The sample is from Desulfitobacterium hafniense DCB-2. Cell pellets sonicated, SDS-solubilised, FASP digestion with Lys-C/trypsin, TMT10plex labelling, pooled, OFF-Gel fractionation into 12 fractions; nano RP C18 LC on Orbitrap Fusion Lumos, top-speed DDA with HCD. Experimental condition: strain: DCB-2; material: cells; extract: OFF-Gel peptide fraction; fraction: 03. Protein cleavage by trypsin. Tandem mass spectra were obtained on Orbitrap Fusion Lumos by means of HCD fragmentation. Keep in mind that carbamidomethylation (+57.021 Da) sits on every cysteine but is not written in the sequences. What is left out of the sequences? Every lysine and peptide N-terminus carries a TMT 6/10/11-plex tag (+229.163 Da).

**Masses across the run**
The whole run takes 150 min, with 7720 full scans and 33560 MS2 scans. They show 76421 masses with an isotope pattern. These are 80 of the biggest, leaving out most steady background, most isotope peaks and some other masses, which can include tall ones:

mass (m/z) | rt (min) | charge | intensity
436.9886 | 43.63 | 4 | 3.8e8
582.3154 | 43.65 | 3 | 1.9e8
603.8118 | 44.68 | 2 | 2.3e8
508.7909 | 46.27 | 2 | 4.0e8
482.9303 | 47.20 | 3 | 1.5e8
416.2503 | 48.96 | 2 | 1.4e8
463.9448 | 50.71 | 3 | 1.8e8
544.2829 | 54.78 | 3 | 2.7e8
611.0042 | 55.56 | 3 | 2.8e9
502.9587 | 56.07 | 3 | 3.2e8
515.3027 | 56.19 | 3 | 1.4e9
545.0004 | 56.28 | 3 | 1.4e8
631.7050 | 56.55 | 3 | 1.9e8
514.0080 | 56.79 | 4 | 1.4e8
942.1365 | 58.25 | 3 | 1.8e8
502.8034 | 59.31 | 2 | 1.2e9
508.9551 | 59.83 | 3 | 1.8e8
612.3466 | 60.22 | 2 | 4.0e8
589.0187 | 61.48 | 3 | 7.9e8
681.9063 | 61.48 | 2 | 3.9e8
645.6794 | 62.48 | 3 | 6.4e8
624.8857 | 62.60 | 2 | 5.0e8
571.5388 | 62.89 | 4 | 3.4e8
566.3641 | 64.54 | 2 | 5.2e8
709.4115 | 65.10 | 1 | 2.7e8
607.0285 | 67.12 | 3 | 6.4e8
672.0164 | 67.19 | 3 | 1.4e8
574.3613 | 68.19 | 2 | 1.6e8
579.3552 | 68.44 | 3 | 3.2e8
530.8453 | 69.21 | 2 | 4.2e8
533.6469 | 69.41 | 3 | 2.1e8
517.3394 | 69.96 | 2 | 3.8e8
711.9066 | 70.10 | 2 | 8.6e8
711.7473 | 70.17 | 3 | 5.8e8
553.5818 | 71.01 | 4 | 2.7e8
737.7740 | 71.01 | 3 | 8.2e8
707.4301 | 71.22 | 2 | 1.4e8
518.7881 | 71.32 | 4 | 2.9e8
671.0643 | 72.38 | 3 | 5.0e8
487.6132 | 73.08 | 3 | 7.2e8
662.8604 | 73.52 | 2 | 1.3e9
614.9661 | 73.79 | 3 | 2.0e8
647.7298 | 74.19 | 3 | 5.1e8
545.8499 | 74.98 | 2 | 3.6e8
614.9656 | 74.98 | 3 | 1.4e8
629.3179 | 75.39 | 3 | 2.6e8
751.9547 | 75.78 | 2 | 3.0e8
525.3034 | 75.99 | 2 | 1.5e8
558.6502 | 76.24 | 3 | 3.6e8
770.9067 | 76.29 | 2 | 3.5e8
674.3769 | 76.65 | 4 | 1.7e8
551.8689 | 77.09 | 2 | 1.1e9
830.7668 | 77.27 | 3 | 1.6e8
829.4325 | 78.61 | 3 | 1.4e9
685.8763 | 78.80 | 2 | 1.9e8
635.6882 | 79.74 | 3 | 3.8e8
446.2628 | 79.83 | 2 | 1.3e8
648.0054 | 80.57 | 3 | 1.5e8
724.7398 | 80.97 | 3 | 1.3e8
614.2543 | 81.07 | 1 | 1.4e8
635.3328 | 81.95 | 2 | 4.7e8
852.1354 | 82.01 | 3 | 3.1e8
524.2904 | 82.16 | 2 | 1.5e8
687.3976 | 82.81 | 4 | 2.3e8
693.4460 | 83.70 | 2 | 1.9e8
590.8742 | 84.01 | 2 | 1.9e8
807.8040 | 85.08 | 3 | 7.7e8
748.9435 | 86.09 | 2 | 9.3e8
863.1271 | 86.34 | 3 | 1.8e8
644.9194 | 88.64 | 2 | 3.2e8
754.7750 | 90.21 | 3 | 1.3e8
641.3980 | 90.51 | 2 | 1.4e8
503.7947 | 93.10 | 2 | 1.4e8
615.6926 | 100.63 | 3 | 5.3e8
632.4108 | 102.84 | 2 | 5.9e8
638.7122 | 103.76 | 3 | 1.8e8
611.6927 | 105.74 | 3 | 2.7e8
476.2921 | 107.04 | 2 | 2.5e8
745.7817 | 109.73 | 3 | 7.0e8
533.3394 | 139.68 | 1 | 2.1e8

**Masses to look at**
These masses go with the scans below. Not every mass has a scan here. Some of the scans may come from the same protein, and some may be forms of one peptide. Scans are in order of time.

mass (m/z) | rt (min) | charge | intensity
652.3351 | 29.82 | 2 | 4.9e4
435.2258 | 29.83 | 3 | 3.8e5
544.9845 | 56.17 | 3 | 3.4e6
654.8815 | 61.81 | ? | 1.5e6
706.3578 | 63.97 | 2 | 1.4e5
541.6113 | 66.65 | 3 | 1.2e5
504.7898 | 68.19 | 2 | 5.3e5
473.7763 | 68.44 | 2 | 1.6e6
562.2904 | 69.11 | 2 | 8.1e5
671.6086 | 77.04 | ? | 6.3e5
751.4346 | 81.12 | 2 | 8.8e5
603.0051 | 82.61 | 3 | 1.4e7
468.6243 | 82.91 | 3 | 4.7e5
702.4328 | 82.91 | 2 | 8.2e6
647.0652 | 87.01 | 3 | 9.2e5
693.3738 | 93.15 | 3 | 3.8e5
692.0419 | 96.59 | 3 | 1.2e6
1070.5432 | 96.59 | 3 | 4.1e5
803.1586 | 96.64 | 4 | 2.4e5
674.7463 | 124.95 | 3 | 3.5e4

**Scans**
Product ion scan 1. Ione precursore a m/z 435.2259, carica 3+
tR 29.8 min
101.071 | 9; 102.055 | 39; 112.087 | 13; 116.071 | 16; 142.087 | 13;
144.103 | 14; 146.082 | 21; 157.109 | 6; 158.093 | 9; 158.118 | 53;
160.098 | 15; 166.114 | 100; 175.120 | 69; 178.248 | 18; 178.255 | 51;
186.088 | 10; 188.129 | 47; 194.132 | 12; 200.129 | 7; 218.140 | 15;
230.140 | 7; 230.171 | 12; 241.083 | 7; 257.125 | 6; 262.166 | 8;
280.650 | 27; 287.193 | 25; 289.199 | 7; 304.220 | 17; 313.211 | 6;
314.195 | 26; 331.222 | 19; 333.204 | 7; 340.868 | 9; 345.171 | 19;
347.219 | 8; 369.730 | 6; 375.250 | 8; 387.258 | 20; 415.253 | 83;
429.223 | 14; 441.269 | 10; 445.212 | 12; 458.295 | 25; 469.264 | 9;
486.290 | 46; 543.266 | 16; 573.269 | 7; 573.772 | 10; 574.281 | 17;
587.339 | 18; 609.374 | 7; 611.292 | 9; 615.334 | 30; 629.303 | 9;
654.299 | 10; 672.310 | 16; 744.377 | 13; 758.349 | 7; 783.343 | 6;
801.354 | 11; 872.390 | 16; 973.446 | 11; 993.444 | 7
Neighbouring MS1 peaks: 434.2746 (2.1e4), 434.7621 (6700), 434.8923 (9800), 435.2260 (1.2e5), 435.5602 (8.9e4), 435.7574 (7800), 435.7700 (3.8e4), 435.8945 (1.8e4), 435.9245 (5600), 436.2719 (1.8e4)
Sequence: GQAEENDRR [0.99]
From: Cob(I)alamin adenosyltransferase (Dhaf_3008, B8FYV8)
Fragment annotation: 166.114 (y2++); 415.253 (b2); 175.120 (y1); 486.290 (b3); 102.055 (imm. E); 615.334 (b4); 280.650 (y4++); 314.195 (y2-NH3); 287.193 (b1); 458.295 (a3); 387.258 (a2); 345.171 (y5++); 331.222 (y2); 587.339 (a4); 872.390 (y7-NH3); 543.266 (y4-NH3); 672.310 (y5-NH3); 429.223 (p-H2O+++); 112.087 (imm. R-NH3); 744.377 (b5); 230.171 (intact tag); 445.212 (y7++); 973.446 (b7); 801.354 (y6-NH3); 101.071 (imm. Q); 469.264 (b3-NH3); 158.093 (y1-NH3); 157.109 (y1-H2O); 313.211 (y2-H2O)

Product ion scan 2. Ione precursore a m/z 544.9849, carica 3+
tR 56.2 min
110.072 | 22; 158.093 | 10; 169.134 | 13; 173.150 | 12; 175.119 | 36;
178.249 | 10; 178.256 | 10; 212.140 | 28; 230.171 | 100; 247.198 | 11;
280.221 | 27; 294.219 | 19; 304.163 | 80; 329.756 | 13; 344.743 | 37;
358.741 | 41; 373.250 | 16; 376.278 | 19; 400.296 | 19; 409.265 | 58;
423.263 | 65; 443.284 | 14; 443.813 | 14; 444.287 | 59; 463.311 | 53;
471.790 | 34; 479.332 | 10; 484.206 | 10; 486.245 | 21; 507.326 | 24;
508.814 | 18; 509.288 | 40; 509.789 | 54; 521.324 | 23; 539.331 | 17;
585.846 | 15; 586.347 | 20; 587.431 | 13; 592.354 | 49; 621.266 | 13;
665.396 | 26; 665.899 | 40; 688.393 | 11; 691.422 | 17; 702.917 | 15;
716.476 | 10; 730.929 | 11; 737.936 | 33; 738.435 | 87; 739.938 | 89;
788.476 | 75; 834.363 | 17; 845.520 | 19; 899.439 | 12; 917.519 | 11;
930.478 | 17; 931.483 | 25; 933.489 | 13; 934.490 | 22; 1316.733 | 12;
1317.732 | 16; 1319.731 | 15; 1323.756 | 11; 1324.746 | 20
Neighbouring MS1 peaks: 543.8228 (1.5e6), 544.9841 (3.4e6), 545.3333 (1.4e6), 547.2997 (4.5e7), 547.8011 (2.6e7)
Sequence: KVISAQEDER [0.90]
From: histidine kinase (Dhaf_1231, B8G173)
Fragment annotation: 230.171 (intact tag); 304.163 (y2); 665.899 (b8++ isotope); 175.119 (y1); 665.396 (b8++); 400.296 (b3++); 294.219 (b1++); 834.363 (y7); 443.813 (b4++); 587.431 (b1); 158.093 (y1-NH3); 479.332 (b5++)
Likely co-fragmented peptide: KEEPVESK, 3+, precursor 545.00. Ions: 376.278 (y1); 463.311 (y2); 592.354 (y3); 691.422 (y4); 716.476 (b2); 788.476 (y5); 845.520 (b3); 917.519 (y6)

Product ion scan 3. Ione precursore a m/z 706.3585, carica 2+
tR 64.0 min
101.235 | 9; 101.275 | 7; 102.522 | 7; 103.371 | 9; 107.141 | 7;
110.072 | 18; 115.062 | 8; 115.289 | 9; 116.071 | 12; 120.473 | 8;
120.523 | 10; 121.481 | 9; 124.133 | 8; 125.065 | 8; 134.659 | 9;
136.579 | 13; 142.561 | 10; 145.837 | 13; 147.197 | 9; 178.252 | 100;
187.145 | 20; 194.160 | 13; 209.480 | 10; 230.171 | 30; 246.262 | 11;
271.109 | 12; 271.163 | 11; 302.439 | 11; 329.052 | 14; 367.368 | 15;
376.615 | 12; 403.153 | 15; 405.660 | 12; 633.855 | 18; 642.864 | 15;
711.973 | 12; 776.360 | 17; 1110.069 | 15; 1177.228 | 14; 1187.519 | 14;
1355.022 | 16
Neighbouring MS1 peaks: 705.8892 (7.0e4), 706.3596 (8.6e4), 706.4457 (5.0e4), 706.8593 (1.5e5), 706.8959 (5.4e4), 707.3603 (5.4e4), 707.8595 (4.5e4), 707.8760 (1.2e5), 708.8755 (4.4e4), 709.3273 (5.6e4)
Sequence: unidentified

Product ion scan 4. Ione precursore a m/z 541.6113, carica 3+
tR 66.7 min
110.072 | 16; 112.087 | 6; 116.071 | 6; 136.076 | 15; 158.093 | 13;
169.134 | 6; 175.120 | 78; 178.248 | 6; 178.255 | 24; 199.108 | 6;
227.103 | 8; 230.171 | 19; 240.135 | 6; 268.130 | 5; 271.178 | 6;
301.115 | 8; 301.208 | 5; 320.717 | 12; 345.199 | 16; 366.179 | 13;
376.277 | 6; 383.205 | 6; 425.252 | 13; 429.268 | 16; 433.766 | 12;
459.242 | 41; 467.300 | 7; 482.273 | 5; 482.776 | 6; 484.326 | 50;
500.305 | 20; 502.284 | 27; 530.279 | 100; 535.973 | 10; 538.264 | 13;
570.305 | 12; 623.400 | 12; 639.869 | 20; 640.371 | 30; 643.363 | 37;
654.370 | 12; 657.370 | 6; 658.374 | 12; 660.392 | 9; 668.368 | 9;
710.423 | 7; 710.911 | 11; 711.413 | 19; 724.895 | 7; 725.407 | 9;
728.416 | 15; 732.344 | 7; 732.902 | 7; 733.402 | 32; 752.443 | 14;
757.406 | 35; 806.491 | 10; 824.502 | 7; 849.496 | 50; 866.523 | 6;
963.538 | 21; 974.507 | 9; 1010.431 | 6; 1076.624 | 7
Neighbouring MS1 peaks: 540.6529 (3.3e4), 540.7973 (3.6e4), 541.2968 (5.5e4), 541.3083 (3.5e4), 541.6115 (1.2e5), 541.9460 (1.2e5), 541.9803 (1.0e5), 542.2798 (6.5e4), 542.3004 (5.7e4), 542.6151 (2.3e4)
Sequence: AQAIDYGHSFER [0.99]
From: Endoribonuclease YbeY (ybeY, B8FUL3)
Fragment annotation: 175.120 (y1); 500.305 (b3); 230.171 (intact tag); 429.268 (b2); 110.072 (imm. H); 136.076 (imm. Y); 728.416 (b5); 538.264 (y4); 158.093 (y1-NH3); 732.344 (y6); 1010.431 (y8); 112.087 (imm. R-NH3); 301.208 (b1)
Likely co-fragmented peptide: DNALNPERPVLR, 3+, precursor 541.65. Ions: 459.242 (b2); 484.326 (y4); 530.279 (b3); 643.363 (b4); 757.406 (b5); 866.523 (y7)

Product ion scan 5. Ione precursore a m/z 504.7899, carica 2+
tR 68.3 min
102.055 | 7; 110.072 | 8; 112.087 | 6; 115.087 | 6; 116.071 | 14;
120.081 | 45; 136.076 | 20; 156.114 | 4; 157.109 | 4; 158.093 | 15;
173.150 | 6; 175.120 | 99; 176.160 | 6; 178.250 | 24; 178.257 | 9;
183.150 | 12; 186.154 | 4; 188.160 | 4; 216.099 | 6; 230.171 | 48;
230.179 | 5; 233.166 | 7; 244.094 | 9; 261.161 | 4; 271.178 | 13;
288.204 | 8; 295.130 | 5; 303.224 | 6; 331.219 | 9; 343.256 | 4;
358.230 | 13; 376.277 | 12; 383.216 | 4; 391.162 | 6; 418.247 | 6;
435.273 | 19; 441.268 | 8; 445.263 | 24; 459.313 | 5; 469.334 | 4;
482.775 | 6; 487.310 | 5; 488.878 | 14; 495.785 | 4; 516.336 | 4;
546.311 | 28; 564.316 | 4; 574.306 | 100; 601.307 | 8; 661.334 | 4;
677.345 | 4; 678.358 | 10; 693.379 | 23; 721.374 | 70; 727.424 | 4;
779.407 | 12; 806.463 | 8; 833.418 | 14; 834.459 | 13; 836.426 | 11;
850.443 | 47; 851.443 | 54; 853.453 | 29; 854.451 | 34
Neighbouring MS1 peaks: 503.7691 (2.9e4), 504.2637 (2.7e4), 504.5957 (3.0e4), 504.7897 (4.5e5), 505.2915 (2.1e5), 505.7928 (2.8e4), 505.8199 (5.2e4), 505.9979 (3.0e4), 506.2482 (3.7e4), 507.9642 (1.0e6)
Sequence: GGTEFIR [0.85]
From: AbrB family transcriptional regulator (Dhaf_3590, B8FQS0)
Fragment annotation: 574.306 (b4); 175.120 (y1); 721.374 (b5); 230.171 (intact tag); 120.081 (imm. F); 546.311 (y4-H2O); 445.263 (b3); 693.379 (a5); 435.273 (y3); 158.093 (y1-NH3); 834.459 (b6); 271.178 (y2-NH3); 288.204 (y2); 806.463 (a6); 102.055 (imm. E); 233.166 (FI-CO internal); 418.247 (y3-NH3); 112.087 (imm. R-NH3); 495.785 (p-H2O++); 564.316 (y4); 261.161 (FI internal); 157.109 (y1-H2O)

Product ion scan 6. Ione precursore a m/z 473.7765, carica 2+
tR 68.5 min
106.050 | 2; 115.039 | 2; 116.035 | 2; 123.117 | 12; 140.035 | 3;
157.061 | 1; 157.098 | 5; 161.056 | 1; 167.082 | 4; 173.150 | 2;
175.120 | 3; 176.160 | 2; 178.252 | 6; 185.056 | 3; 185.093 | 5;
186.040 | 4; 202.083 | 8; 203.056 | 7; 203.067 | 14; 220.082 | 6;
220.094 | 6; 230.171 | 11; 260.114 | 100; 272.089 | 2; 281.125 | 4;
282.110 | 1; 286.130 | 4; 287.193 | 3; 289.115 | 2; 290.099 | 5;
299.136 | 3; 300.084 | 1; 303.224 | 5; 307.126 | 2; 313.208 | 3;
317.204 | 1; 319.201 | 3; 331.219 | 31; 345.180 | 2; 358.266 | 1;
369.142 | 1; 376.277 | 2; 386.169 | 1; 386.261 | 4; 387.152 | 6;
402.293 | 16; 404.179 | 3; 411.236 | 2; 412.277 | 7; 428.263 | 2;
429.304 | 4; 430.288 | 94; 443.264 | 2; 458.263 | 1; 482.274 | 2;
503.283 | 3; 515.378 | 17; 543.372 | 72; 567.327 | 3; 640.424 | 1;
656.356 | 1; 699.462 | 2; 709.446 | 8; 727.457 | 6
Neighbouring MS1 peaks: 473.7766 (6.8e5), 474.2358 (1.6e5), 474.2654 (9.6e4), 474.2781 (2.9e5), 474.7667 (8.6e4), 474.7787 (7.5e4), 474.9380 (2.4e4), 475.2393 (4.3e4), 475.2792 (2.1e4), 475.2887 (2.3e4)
Sequence: TVIPSNS [0.99]
From: Uncharacterized protein (Dhaf_4653, B8FXP9)
Fragment annotation: 430.288 (b2); 543.372 (b3); 331.219 (b1); 515.378 (a3); 402.293 (a2); 203.067 (y2-NH3); 230.171 (intact tag); 202.083 (y2-H2O); 709.446 (b5-H2O); 412.277 (b2-H2O); 387.152 (y4-NH3); 220.094 (y2); 727.457 (b5); 157.098 (PS-CO internal); 290.099 (y3-NH3); 303.224 (a1); 185.093 (PS internal); 167.082 (PS-H2O internal); 281.125 (PSN-H2O internal); 404.179 (y4); 299.136 (PSN internal); 106.050 (y1); 699.462 (a5); 289.115 (y3-H2O); 307.126 (y3); 640.424 (b4); 386.169 (y4-H2O)

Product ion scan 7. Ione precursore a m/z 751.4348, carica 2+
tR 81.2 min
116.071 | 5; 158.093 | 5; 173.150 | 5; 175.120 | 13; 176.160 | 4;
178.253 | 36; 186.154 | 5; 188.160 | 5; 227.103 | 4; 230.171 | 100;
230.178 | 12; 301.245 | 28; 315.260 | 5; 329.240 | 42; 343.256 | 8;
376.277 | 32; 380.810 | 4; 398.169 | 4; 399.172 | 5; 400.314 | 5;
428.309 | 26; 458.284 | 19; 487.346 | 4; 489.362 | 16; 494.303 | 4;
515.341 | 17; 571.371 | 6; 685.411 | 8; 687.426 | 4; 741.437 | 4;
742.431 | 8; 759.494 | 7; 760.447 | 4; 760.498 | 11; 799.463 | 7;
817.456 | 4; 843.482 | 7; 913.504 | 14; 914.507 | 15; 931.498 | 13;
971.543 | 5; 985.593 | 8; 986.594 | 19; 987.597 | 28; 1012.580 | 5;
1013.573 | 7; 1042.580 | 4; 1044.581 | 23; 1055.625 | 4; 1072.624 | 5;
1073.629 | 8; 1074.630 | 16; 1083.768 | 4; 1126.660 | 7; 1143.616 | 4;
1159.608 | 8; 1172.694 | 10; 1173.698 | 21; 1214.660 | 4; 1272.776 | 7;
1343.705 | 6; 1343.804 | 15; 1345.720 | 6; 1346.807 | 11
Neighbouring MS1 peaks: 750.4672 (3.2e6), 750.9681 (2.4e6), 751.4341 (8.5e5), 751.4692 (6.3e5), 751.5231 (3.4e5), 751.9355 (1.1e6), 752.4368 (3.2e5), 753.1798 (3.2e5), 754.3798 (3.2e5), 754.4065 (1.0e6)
Sequence: LDINGTQATALR [0.99]
From: Electron transfer flavoprotein subunit beta (Dhaf_2862, B8FXG6)
Fragment annotation: 230.171 (intact tag); 1044.581 (y10); 458.284 (b2); 175.120 (y1); 931.498 (y9); 742.431 (b5); 343.256 (b1); 1159.608 (y11); 685.411 (b4); 843.482 (b6); 571.371 (b3); 158.093 (y1-NH3); 971.543 (b7); 315.260 (a1); 1143.616 (b9); 817.456 (y8); 1042.580 (b8); 1214.660 (b10)
Likely co-fragmented peptide: VVSPEGNVLK, 2+, precursor 750.47. Ions: 376.277 (y1); 428.309 (b2); 489.362 (y2); 515.341 (b3); 741.437 (b5); 759.494 (y5); 985.593 (y7); 1072.624 (y8)

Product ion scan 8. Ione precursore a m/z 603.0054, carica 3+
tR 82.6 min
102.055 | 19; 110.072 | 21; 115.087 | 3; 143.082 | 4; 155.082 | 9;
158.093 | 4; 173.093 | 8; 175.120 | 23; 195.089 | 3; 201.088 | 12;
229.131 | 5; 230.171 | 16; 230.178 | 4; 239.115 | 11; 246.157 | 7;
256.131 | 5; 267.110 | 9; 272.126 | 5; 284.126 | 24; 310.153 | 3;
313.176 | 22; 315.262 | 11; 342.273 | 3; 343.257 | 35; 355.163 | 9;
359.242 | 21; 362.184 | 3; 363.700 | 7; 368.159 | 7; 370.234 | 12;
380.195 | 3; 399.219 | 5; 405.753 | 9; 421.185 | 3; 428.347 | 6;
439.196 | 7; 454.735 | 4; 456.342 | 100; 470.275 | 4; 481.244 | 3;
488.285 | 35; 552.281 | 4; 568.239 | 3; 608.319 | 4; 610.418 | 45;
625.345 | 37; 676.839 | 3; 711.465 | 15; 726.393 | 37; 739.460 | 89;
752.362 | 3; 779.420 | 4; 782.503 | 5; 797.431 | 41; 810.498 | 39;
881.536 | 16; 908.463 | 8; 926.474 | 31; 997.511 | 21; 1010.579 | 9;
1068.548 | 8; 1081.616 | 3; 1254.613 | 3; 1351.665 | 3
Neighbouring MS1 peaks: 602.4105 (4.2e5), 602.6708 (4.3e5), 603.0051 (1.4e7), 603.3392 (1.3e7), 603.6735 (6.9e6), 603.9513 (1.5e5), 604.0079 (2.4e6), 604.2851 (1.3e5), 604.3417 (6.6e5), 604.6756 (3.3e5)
Sequence: ILPGEAAEATHELAR [0.99]
From: Electron transfer flavoprotein subunit beta (Dhaf_2862, B8FXG6)
Fragment annotation: 456.342 (b2); 739.460 (b5); 610.418 (b4); 797.431 (y7); 810.498 (b6); 625.345 (y5); 726.393 (y6); 343.257 (b1); 488.285 (y4); 926.474 (y8); 284.126 (PGE internal); 175.120 (y1); 313.176 (y5++); 110.072 (imm. H); 359.242 (y3); 997.511 (y9); 102.055 (imm. E); 230.171 (intact tag); 881.536 (b7); 711.465 (a5); 201.088 (EA internal); 239.115 (TH internal); 315.262 (a1); 355.163 (PGEA internal); 267.110 (HE internal); 155.082 (PG internal); 1010.579 (b8); 908.463 (y8-H2O); 1068.548 (y10); 173.093 (AT internal); 246.157 (y2); 363.700 (y6++); 368.159 (THE internal); 439.196 (EATH internal); 428.347 (a2); 399.219 (y7++); 782.503 (a6); 272.126 (EAA internal); 229.131 (y2-NH3); 143.082 (AA internal); 454.735 (y8-H2O++); 158.093 (y1-NH3); 470.275 (y4-H2O); 608.319 (y5-NH3); 779.420 (y7-H2O); 1081.616 (b9); 115.087 (AA-CO internal); 362.184 (HEL-H2O internal); 1254.613 (y12); 310.153 (ATH internal); 380.195 (HEL internal); 1351.665 (y13); 481.244 (THEL internal)

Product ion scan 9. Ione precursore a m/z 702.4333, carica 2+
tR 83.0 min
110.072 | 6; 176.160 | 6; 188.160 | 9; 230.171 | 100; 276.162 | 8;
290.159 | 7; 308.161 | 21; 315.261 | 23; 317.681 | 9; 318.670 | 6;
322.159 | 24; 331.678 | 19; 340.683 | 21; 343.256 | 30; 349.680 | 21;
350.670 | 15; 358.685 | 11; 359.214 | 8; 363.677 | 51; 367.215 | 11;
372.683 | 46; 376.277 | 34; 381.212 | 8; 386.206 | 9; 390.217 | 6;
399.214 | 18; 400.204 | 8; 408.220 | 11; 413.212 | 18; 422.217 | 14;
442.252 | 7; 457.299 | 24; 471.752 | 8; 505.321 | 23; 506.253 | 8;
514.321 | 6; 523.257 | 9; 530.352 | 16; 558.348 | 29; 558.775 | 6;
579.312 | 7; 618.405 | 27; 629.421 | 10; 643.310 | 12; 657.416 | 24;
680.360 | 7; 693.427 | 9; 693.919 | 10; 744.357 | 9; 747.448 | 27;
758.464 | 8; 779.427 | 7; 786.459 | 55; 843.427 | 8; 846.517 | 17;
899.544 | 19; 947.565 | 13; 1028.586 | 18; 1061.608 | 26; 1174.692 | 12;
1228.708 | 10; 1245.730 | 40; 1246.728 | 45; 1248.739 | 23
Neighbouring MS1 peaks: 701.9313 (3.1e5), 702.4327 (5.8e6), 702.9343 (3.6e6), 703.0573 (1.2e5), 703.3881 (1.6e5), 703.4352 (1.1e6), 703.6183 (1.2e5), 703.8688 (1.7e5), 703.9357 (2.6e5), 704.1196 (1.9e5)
Sequence: LNTVEIEK [0.99]
From: Uncharacterized protein (Dhaf_4653, B8FXP9)
Fragment annotation: 230.171 (intact tag); 786.459 (b5); 376.277 (y1); 343.256 (b1); 558.348 (b3); 618.405 (y3); 747.448 (y4); 1061.608 (y7); 457.299 (b2); 657.416 (b4); 315.261 (a1); 505.321 (y2); 899.544 (b6); 1028.586 (b7); 846.517 (y5); 530.352 (a3); 947.565 (y6); 629.421 (a4); 693.919 (p-NH3++); 693.427 (p-H2O++); 758.464 (a5)

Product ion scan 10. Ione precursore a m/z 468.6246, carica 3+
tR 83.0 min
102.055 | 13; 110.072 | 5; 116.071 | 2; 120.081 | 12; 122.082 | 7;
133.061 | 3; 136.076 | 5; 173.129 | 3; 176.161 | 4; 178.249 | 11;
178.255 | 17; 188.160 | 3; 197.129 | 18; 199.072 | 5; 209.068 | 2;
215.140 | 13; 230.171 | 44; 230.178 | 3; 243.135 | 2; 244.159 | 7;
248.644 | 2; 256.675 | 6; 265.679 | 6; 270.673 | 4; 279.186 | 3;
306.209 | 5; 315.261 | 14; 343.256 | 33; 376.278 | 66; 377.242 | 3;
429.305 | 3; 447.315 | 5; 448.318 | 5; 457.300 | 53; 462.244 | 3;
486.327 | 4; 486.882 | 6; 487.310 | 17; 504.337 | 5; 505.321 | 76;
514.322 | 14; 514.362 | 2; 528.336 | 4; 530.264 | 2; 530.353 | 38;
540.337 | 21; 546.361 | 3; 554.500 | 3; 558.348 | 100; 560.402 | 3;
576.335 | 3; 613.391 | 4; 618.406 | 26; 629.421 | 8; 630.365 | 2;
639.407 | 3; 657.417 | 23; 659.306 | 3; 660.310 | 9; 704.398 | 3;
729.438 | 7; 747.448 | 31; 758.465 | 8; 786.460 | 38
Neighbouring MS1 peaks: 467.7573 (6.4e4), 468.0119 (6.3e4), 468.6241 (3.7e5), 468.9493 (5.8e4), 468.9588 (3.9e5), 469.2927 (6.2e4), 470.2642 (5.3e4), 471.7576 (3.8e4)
Same neutral mass as scan 9, in a different charge state and at about the same time. Shared peaks include scan 9's b2, b3, b4, b5, y1, y2, y3 and y4.
Sequence: LNTVEIEK [0.99]
From: Uncharacterized protein (Dhaf_4653, B8FXP9)
Fragment annotation: 558.348 (b3); 505.321 (y2); 376.278 (y1); 457.300 (b2); 230.171 (intact tag); 786.460 (b5); 530.353 (a3); 343.256 (b1); 747.448 (y4); 618.406 (y3); 657.417 (b4); 540.337 (b3-H2O); 487.310 (y2-H2O); 315.261 (a1); 102.055 (imm. E); 215.140 (EI-CO internal); 758.465 (a5); 629.421 (a4); 729.438 (y4-H2O); 244.159 (y2-H2O++); 429.305 (a2); 639.407 (b4-H2O); 243.135 (EI internal)

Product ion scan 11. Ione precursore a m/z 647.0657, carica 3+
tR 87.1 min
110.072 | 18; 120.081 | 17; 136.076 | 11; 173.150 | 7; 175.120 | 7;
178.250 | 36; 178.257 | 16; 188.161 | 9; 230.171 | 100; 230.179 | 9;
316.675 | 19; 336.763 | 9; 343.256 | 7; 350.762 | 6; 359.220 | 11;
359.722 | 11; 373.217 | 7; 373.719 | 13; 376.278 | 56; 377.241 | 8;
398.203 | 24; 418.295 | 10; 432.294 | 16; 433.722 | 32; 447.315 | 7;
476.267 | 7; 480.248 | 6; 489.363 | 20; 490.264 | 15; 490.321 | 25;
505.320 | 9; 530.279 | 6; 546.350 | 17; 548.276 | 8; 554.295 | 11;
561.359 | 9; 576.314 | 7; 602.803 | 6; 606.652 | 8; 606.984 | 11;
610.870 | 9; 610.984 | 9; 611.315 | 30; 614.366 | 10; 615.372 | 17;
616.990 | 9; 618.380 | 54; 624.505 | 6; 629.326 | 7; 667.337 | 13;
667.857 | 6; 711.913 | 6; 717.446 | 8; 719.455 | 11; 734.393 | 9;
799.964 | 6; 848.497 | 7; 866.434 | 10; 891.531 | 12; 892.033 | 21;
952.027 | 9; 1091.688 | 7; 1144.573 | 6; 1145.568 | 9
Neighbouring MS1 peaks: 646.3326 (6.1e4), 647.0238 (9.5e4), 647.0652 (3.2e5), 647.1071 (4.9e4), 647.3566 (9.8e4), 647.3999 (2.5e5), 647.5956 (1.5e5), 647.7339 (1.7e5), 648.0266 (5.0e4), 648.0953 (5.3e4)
Sequence: KLYLDETELK [0.98]
From: Flagellar hook-associated protein 2 (Dhaf_4166, B8FTT2)
Fragment annotation: 230.171 (intact tag); 376.278 (y1); 489.363 (y2); 546.350 (b5++); 432.294 (b3++); 719.455 (y4); 136.076 (imm. Y); 610.870 (b6++); 1091.688 (b5); 848.497 (y5); 350.762 (b2++)

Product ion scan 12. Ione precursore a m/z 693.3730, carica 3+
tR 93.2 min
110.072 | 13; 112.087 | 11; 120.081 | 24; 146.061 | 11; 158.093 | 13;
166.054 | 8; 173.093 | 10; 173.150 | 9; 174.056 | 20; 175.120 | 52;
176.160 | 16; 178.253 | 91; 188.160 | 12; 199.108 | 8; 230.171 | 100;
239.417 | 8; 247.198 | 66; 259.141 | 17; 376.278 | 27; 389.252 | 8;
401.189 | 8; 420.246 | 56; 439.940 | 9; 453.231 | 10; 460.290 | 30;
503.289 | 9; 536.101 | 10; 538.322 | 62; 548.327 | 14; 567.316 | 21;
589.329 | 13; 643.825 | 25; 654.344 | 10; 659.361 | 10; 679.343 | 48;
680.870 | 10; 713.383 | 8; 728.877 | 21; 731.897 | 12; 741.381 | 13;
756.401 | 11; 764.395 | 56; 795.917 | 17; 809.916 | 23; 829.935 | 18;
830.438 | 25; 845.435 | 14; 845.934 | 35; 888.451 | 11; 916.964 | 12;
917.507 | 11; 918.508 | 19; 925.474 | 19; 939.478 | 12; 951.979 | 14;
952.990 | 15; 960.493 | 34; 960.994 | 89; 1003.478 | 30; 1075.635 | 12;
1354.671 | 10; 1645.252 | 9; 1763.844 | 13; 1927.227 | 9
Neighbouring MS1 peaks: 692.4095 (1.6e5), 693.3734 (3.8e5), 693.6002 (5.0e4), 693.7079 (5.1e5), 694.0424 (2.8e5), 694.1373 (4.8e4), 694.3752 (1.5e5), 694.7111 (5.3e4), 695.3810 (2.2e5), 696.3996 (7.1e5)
Sequence: W[Trp->Kynurenin]FSSFDKEEALTR [0.90]
From: Transcriptional regulator, XRE family (Dhaf_0242, B8G0P1)
Fragment annotation: 230.171 (intact tag); 538.322 (y7++); 420.246 (b1); 175.120 (y1); 460.290 (y4); 1003.478 (b6); 830.438 (y12++ isotope); 120.081 (imm. F); 809.916 (b9++); 567.316 (b2); 829.935 (y12++); 259.141 (y2-NH3); 845.435 (b10++); 741.381 (b4); 589.329 (y5); 158.093 (y1-NH3); 1075.635 (y7); 112.087 (imm. R-NH3); 888.451 (b5); 756.401 (y11++); 680.870 (b7++); 654.344 (b3); 389.252 (y3); 713.383 (a4)

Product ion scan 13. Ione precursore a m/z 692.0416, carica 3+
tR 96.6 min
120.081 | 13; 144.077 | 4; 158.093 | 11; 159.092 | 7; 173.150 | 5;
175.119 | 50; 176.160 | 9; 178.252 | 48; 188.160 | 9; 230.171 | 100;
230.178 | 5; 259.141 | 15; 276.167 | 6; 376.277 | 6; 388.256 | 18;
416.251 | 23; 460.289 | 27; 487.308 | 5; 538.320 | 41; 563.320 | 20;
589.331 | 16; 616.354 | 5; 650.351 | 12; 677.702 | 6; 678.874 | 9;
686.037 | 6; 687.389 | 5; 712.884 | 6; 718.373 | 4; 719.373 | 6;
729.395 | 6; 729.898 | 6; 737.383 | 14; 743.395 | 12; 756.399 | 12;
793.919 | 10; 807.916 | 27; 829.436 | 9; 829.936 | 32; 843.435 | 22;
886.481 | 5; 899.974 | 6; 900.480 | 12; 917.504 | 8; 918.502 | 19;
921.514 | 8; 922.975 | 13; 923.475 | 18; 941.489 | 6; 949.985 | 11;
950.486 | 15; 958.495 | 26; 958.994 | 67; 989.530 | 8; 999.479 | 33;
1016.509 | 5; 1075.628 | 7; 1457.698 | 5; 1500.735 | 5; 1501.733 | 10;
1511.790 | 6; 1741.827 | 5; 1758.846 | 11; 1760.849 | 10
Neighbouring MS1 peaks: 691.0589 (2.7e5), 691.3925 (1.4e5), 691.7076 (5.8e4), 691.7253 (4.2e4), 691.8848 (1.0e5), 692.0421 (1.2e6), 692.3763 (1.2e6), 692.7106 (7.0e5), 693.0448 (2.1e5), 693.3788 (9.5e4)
Compared with scan 12, the neutral mass is about 3.99 Da lighter. Recurring here: that scan's y1, y4, y5, y7, y7++, y11++ and y12++. Moved by the same mass: that scan's b1 to 416.251, b2 to 563.320, b3 to 650.351, b4 to 737.383, b6 to 999.479.
Sequence: WFSSFDKEEALTR [0.99]
From: Transcriptional regulator, XRE family (Dhaf_0242, B8G0P1)
Fragment annotation: 230.171 (intact tag); 175.119 (y1); 538.320 (y7++); 999.479 (b6); 829.936 (y12++); 460.289 (y4); 807.916 (b9++); 416.251 (b1); 843.435 (b10++); 563.320 (b2); 388.256 (a1); 589.331 (y5); 259.141 (y2-NH3); 737.383 (b4); 120.081 (imm. F); 743.395 (b8++); 756.399 (y11++); 650.351 (b3); 900.480 (b11++ isotope); 158.093 (y1-NH3); 678.874 (b7++); 159.092 (imm. W); 1075.628 (y7); 899.974 (b11++); 712.884 (y10++); 1511.790 (y11); 941.489 (b12-H2O++); 686.037 (p-H2O+++); 719.373 (b4-H2O); 276.167 (y2); 616.354 (KEE internal); 687.389 (KEEA internal); 487.308 (KE internal); 718.373 (y6)

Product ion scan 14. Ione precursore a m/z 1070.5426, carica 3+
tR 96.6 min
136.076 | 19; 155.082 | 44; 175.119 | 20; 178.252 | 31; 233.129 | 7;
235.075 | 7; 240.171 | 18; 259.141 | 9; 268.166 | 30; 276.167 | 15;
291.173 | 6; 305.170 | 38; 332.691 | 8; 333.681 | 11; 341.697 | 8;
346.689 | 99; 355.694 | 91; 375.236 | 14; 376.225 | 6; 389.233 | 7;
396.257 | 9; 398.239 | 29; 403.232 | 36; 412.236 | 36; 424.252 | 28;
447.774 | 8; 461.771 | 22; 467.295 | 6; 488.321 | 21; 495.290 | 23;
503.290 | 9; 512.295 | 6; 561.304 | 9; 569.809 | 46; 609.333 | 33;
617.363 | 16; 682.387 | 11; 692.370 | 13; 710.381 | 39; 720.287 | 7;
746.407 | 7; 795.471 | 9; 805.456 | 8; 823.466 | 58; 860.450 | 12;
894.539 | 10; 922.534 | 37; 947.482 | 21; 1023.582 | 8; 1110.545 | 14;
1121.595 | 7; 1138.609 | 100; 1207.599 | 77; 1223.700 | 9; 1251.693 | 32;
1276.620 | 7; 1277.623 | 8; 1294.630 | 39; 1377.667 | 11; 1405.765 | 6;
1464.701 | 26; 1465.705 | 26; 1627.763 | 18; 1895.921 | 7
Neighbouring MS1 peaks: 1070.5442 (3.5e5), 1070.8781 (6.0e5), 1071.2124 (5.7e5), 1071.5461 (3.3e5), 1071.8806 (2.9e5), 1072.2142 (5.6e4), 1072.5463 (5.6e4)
Sequence: GHANTLVTDLPGIYSM[Oxidation]SPYSNEELVTR [0.99]
From: Ferrous iron transport protein B (Dhaf_0292, B8G0U1)
Fragment annotation: 1138.609 (b9); 346.689 (b5-H2O++); 355.694 (b5++); 1207.599 (y10); 823.466 (b6); 569.809 (b9++); 155.082 (PG internal); 1294.630 (y11); 710.381 (b5); 305.170 (b4++); 922.534 (b7); 412.236 (b6++); 403.232 (b6-H2O++); 609.333 (b4); 1251.693 (b10); 268.166 (LPG internal); 424.252 (b2); 1465.705 (y13-CH4SO isotope); 1464.701 (y13-CH4SO); 495.290 (b3); 461.771 (b7++); 947.482 (y8); 488.321 (y4); 175.119 (y1); 136.076 (imm. Y); 1627.763 (y14-CH4SO); 617.363 (y5); 276.167 (y2); 1110.545 (y9); 375.236 (y3); 692.370 (b5-H2O); 860.450 (y7); 1377.667 (y12-CH4SO); 682.387 (a5); 894.539 (a7); 795.471 (a6); 1223.700 (a10); 259.141 (y2-NH3); 396.257 (a2); 503.290 (b8-H2O++); 1023.582 (b8); 805.456 (b6-H2O); 1277.623 (y11-H2O isotope); 746.407 (y6); 1276.620 (y11-H2O); 235.075 (SM[Oxidation] internal); 720.287 (PYSNEE internal); 467.295 (a3); 512.295 (b8++); 1405.765 (b12)

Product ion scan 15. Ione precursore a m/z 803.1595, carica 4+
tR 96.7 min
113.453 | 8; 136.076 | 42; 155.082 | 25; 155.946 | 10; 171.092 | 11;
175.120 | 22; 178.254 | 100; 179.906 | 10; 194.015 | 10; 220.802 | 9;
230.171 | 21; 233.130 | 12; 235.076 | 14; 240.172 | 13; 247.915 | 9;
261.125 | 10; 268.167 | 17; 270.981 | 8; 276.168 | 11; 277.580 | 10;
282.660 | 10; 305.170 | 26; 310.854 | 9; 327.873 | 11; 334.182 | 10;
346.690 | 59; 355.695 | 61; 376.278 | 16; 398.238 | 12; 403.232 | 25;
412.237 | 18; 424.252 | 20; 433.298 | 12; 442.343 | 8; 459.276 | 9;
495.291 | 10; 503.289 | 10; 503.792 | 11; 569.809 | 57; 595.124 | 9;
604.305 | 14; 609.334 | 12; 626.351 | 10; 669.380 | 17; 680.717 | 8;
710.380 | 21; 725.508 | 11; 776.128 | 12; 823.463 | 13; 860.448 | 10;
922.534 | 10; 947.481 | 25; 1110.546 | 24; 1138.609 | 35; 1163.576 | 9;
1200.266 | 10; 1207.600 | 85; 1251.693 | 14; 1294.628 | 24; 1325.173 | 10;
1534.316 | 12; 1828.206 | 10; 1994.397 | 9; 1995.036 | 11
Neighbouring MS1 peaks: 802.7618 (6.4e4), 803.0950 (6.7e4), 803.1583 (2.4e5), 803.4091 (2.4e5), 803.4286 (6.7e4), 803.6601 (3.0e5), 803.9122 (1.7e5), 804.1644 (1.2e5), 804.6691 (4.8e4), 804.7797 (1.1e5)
Same neutral mass as scan 14, in a different charge state and at about the same time. Recurring here: scan 14's b10, y1, y2, y7, y8, y9, y10 and y11.
Sequence: GHANTLVTDLPGIYSM[Oxidation]SPYSNEELVTR [0.99]
From: Ferrous iron transport protein B (Dhaf_0292, B8G0U1)
Fragment annotation: 1207.600 (y10); 355.695 (b5++); 346.690 (b5-H2O++); 569.809 (b9++); 136.076 (imm. Y); 1138.609 (b9); 305.170 (b4++); 947.481 (y8); 155.082 (PG internal); 403.232 (b6-H2O++); 1294.628 (y11); 1110.546 (y9); 175.120 (y1); 710.380 (b5); 230.171 (intact tag); 424.252 (b2); 412.237 (b6++); 268.167 (LPG internal); 604.305 (y10++); 1251.693 (b10); 235.076 (SM[Oxidation] internal); 823.463 (b6); 609.334 (b4); 233.130 (PY-CO internal); 276.168 (y2); 503.792 (b8-H2O++ isotope); 626.351 (b10++); 860.448 (y7); 503.289 (b8-H2O++); 495.291 (b3); 261.125 (PY internal); 922.534 (b7)

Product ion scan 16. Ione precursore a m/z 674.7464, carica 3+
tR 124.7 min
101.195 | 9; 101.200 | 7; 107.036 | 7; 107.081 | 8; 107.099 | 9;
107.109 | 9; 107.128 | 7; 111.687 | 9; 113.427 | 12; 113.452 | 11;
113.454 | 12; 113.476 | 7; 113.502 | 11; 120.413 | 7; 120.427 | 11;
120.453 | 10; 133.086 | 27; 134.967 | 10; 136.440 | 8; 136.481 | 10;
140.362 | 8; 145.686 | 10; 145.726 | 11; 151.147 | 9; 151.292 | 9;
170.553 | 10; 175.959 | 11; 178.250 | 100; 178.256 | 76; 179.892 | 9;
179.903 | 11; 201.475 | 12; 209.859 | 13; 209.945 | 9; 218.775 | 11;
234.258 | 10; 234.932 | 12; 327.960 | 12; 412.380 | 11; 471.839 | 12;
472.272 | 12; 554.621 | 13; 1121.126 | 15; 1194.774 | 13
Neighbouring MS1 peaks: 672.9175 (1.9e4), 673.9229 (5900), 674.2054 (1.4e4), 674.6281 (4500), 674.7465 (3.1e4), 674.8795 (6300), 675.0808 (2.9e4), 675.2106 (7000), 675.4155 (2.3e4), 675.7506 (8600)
Sequence: no reliable match

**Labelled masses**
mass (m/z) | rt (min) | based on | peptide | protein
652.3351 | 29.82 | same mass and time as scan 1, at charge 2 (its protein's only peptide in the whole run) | GQAEENDRR | Cob(I)alamin adenosyltransferase (B8FYV8) (rests on one peptide)
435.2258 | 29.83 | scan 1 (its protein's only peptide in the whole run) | GQAEENDRR | Cob(I)alamin adenosyltransferase (B8FYV8) (rests on one peptide)
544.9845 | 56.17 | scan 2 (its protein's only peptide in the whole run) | KVISAQEDER | histidine kinase (B8G173) (rests on one peptide)
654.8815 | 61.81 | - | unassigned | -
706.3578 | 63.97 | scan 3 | unassigned | -
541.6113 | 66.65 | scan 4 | AQAIDYGHSFER | ybeY
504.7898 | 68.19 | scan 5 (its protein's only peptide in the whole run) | GGTEFIR | AbrB family transcriptional regulator (B8FQS0) (rests on one peptide)
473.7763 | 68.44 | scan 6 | TVIPSNS | Uncharacterized protein (B8FXP9)
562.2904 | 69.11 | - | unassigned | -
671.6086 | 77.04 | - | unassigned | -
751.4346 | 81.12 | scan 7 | LDINGTQATALR | Electron transfer flavoprotein subunit beta (B8FXG6)
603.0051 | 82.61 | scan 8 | ILPGEAAEATHELAR | Electron transfer flavoprotein subunit beta (B8FXG6)
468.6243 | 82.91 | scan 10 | LNTVEIEK | Uncharacterized protein (B8FXP9)
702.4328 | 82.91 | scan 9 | LNTVEIEK | Uncharacterized protein (B8FXP9)
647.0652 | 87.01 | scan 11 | KLYLDETELK | Flagellar hook-associated protein 2 (B8FTT2)
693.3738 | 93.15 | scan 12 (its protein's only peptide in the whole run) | W[Trp->Kynurenin]FSSFDKEEALTR | Transcriptional regulator, XRE family (B8G0P1) (rests on one peptide)
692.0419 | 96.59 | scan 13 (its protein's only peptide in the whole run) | WFSSFDKEEALTR | Transcriptional regulator, XRE family (B8G0P1) (rests on one peptide)
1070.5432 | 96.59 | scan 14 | GHANTLVTDLPGIYSM[Oxidation]SPYSNEELVTR | Ferrous iron transport protein B (B8G0U1)
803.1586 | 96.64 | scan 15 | GHANTLVTDLPGIYSM[Oxidation]SPYSNEELVTR | Ferrous iron transport protein B (B8G0U1)
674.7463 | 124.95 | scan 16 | unassigned | -

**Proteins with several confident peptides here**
- Scans 6, 9 and 10: 2 peptides of Uncharacterized protein (Dhaf_4653, B8FXP9). These scans cover residues 107-114 and 206-212 of its 212 residues.
- Scans 7 and 8: 2 peptides of Electron transfer flavoprotein subunit beta (Dhaf_2862, B8FXG6). These scans cover residues 146-157 and 234-248 of its 257 residues.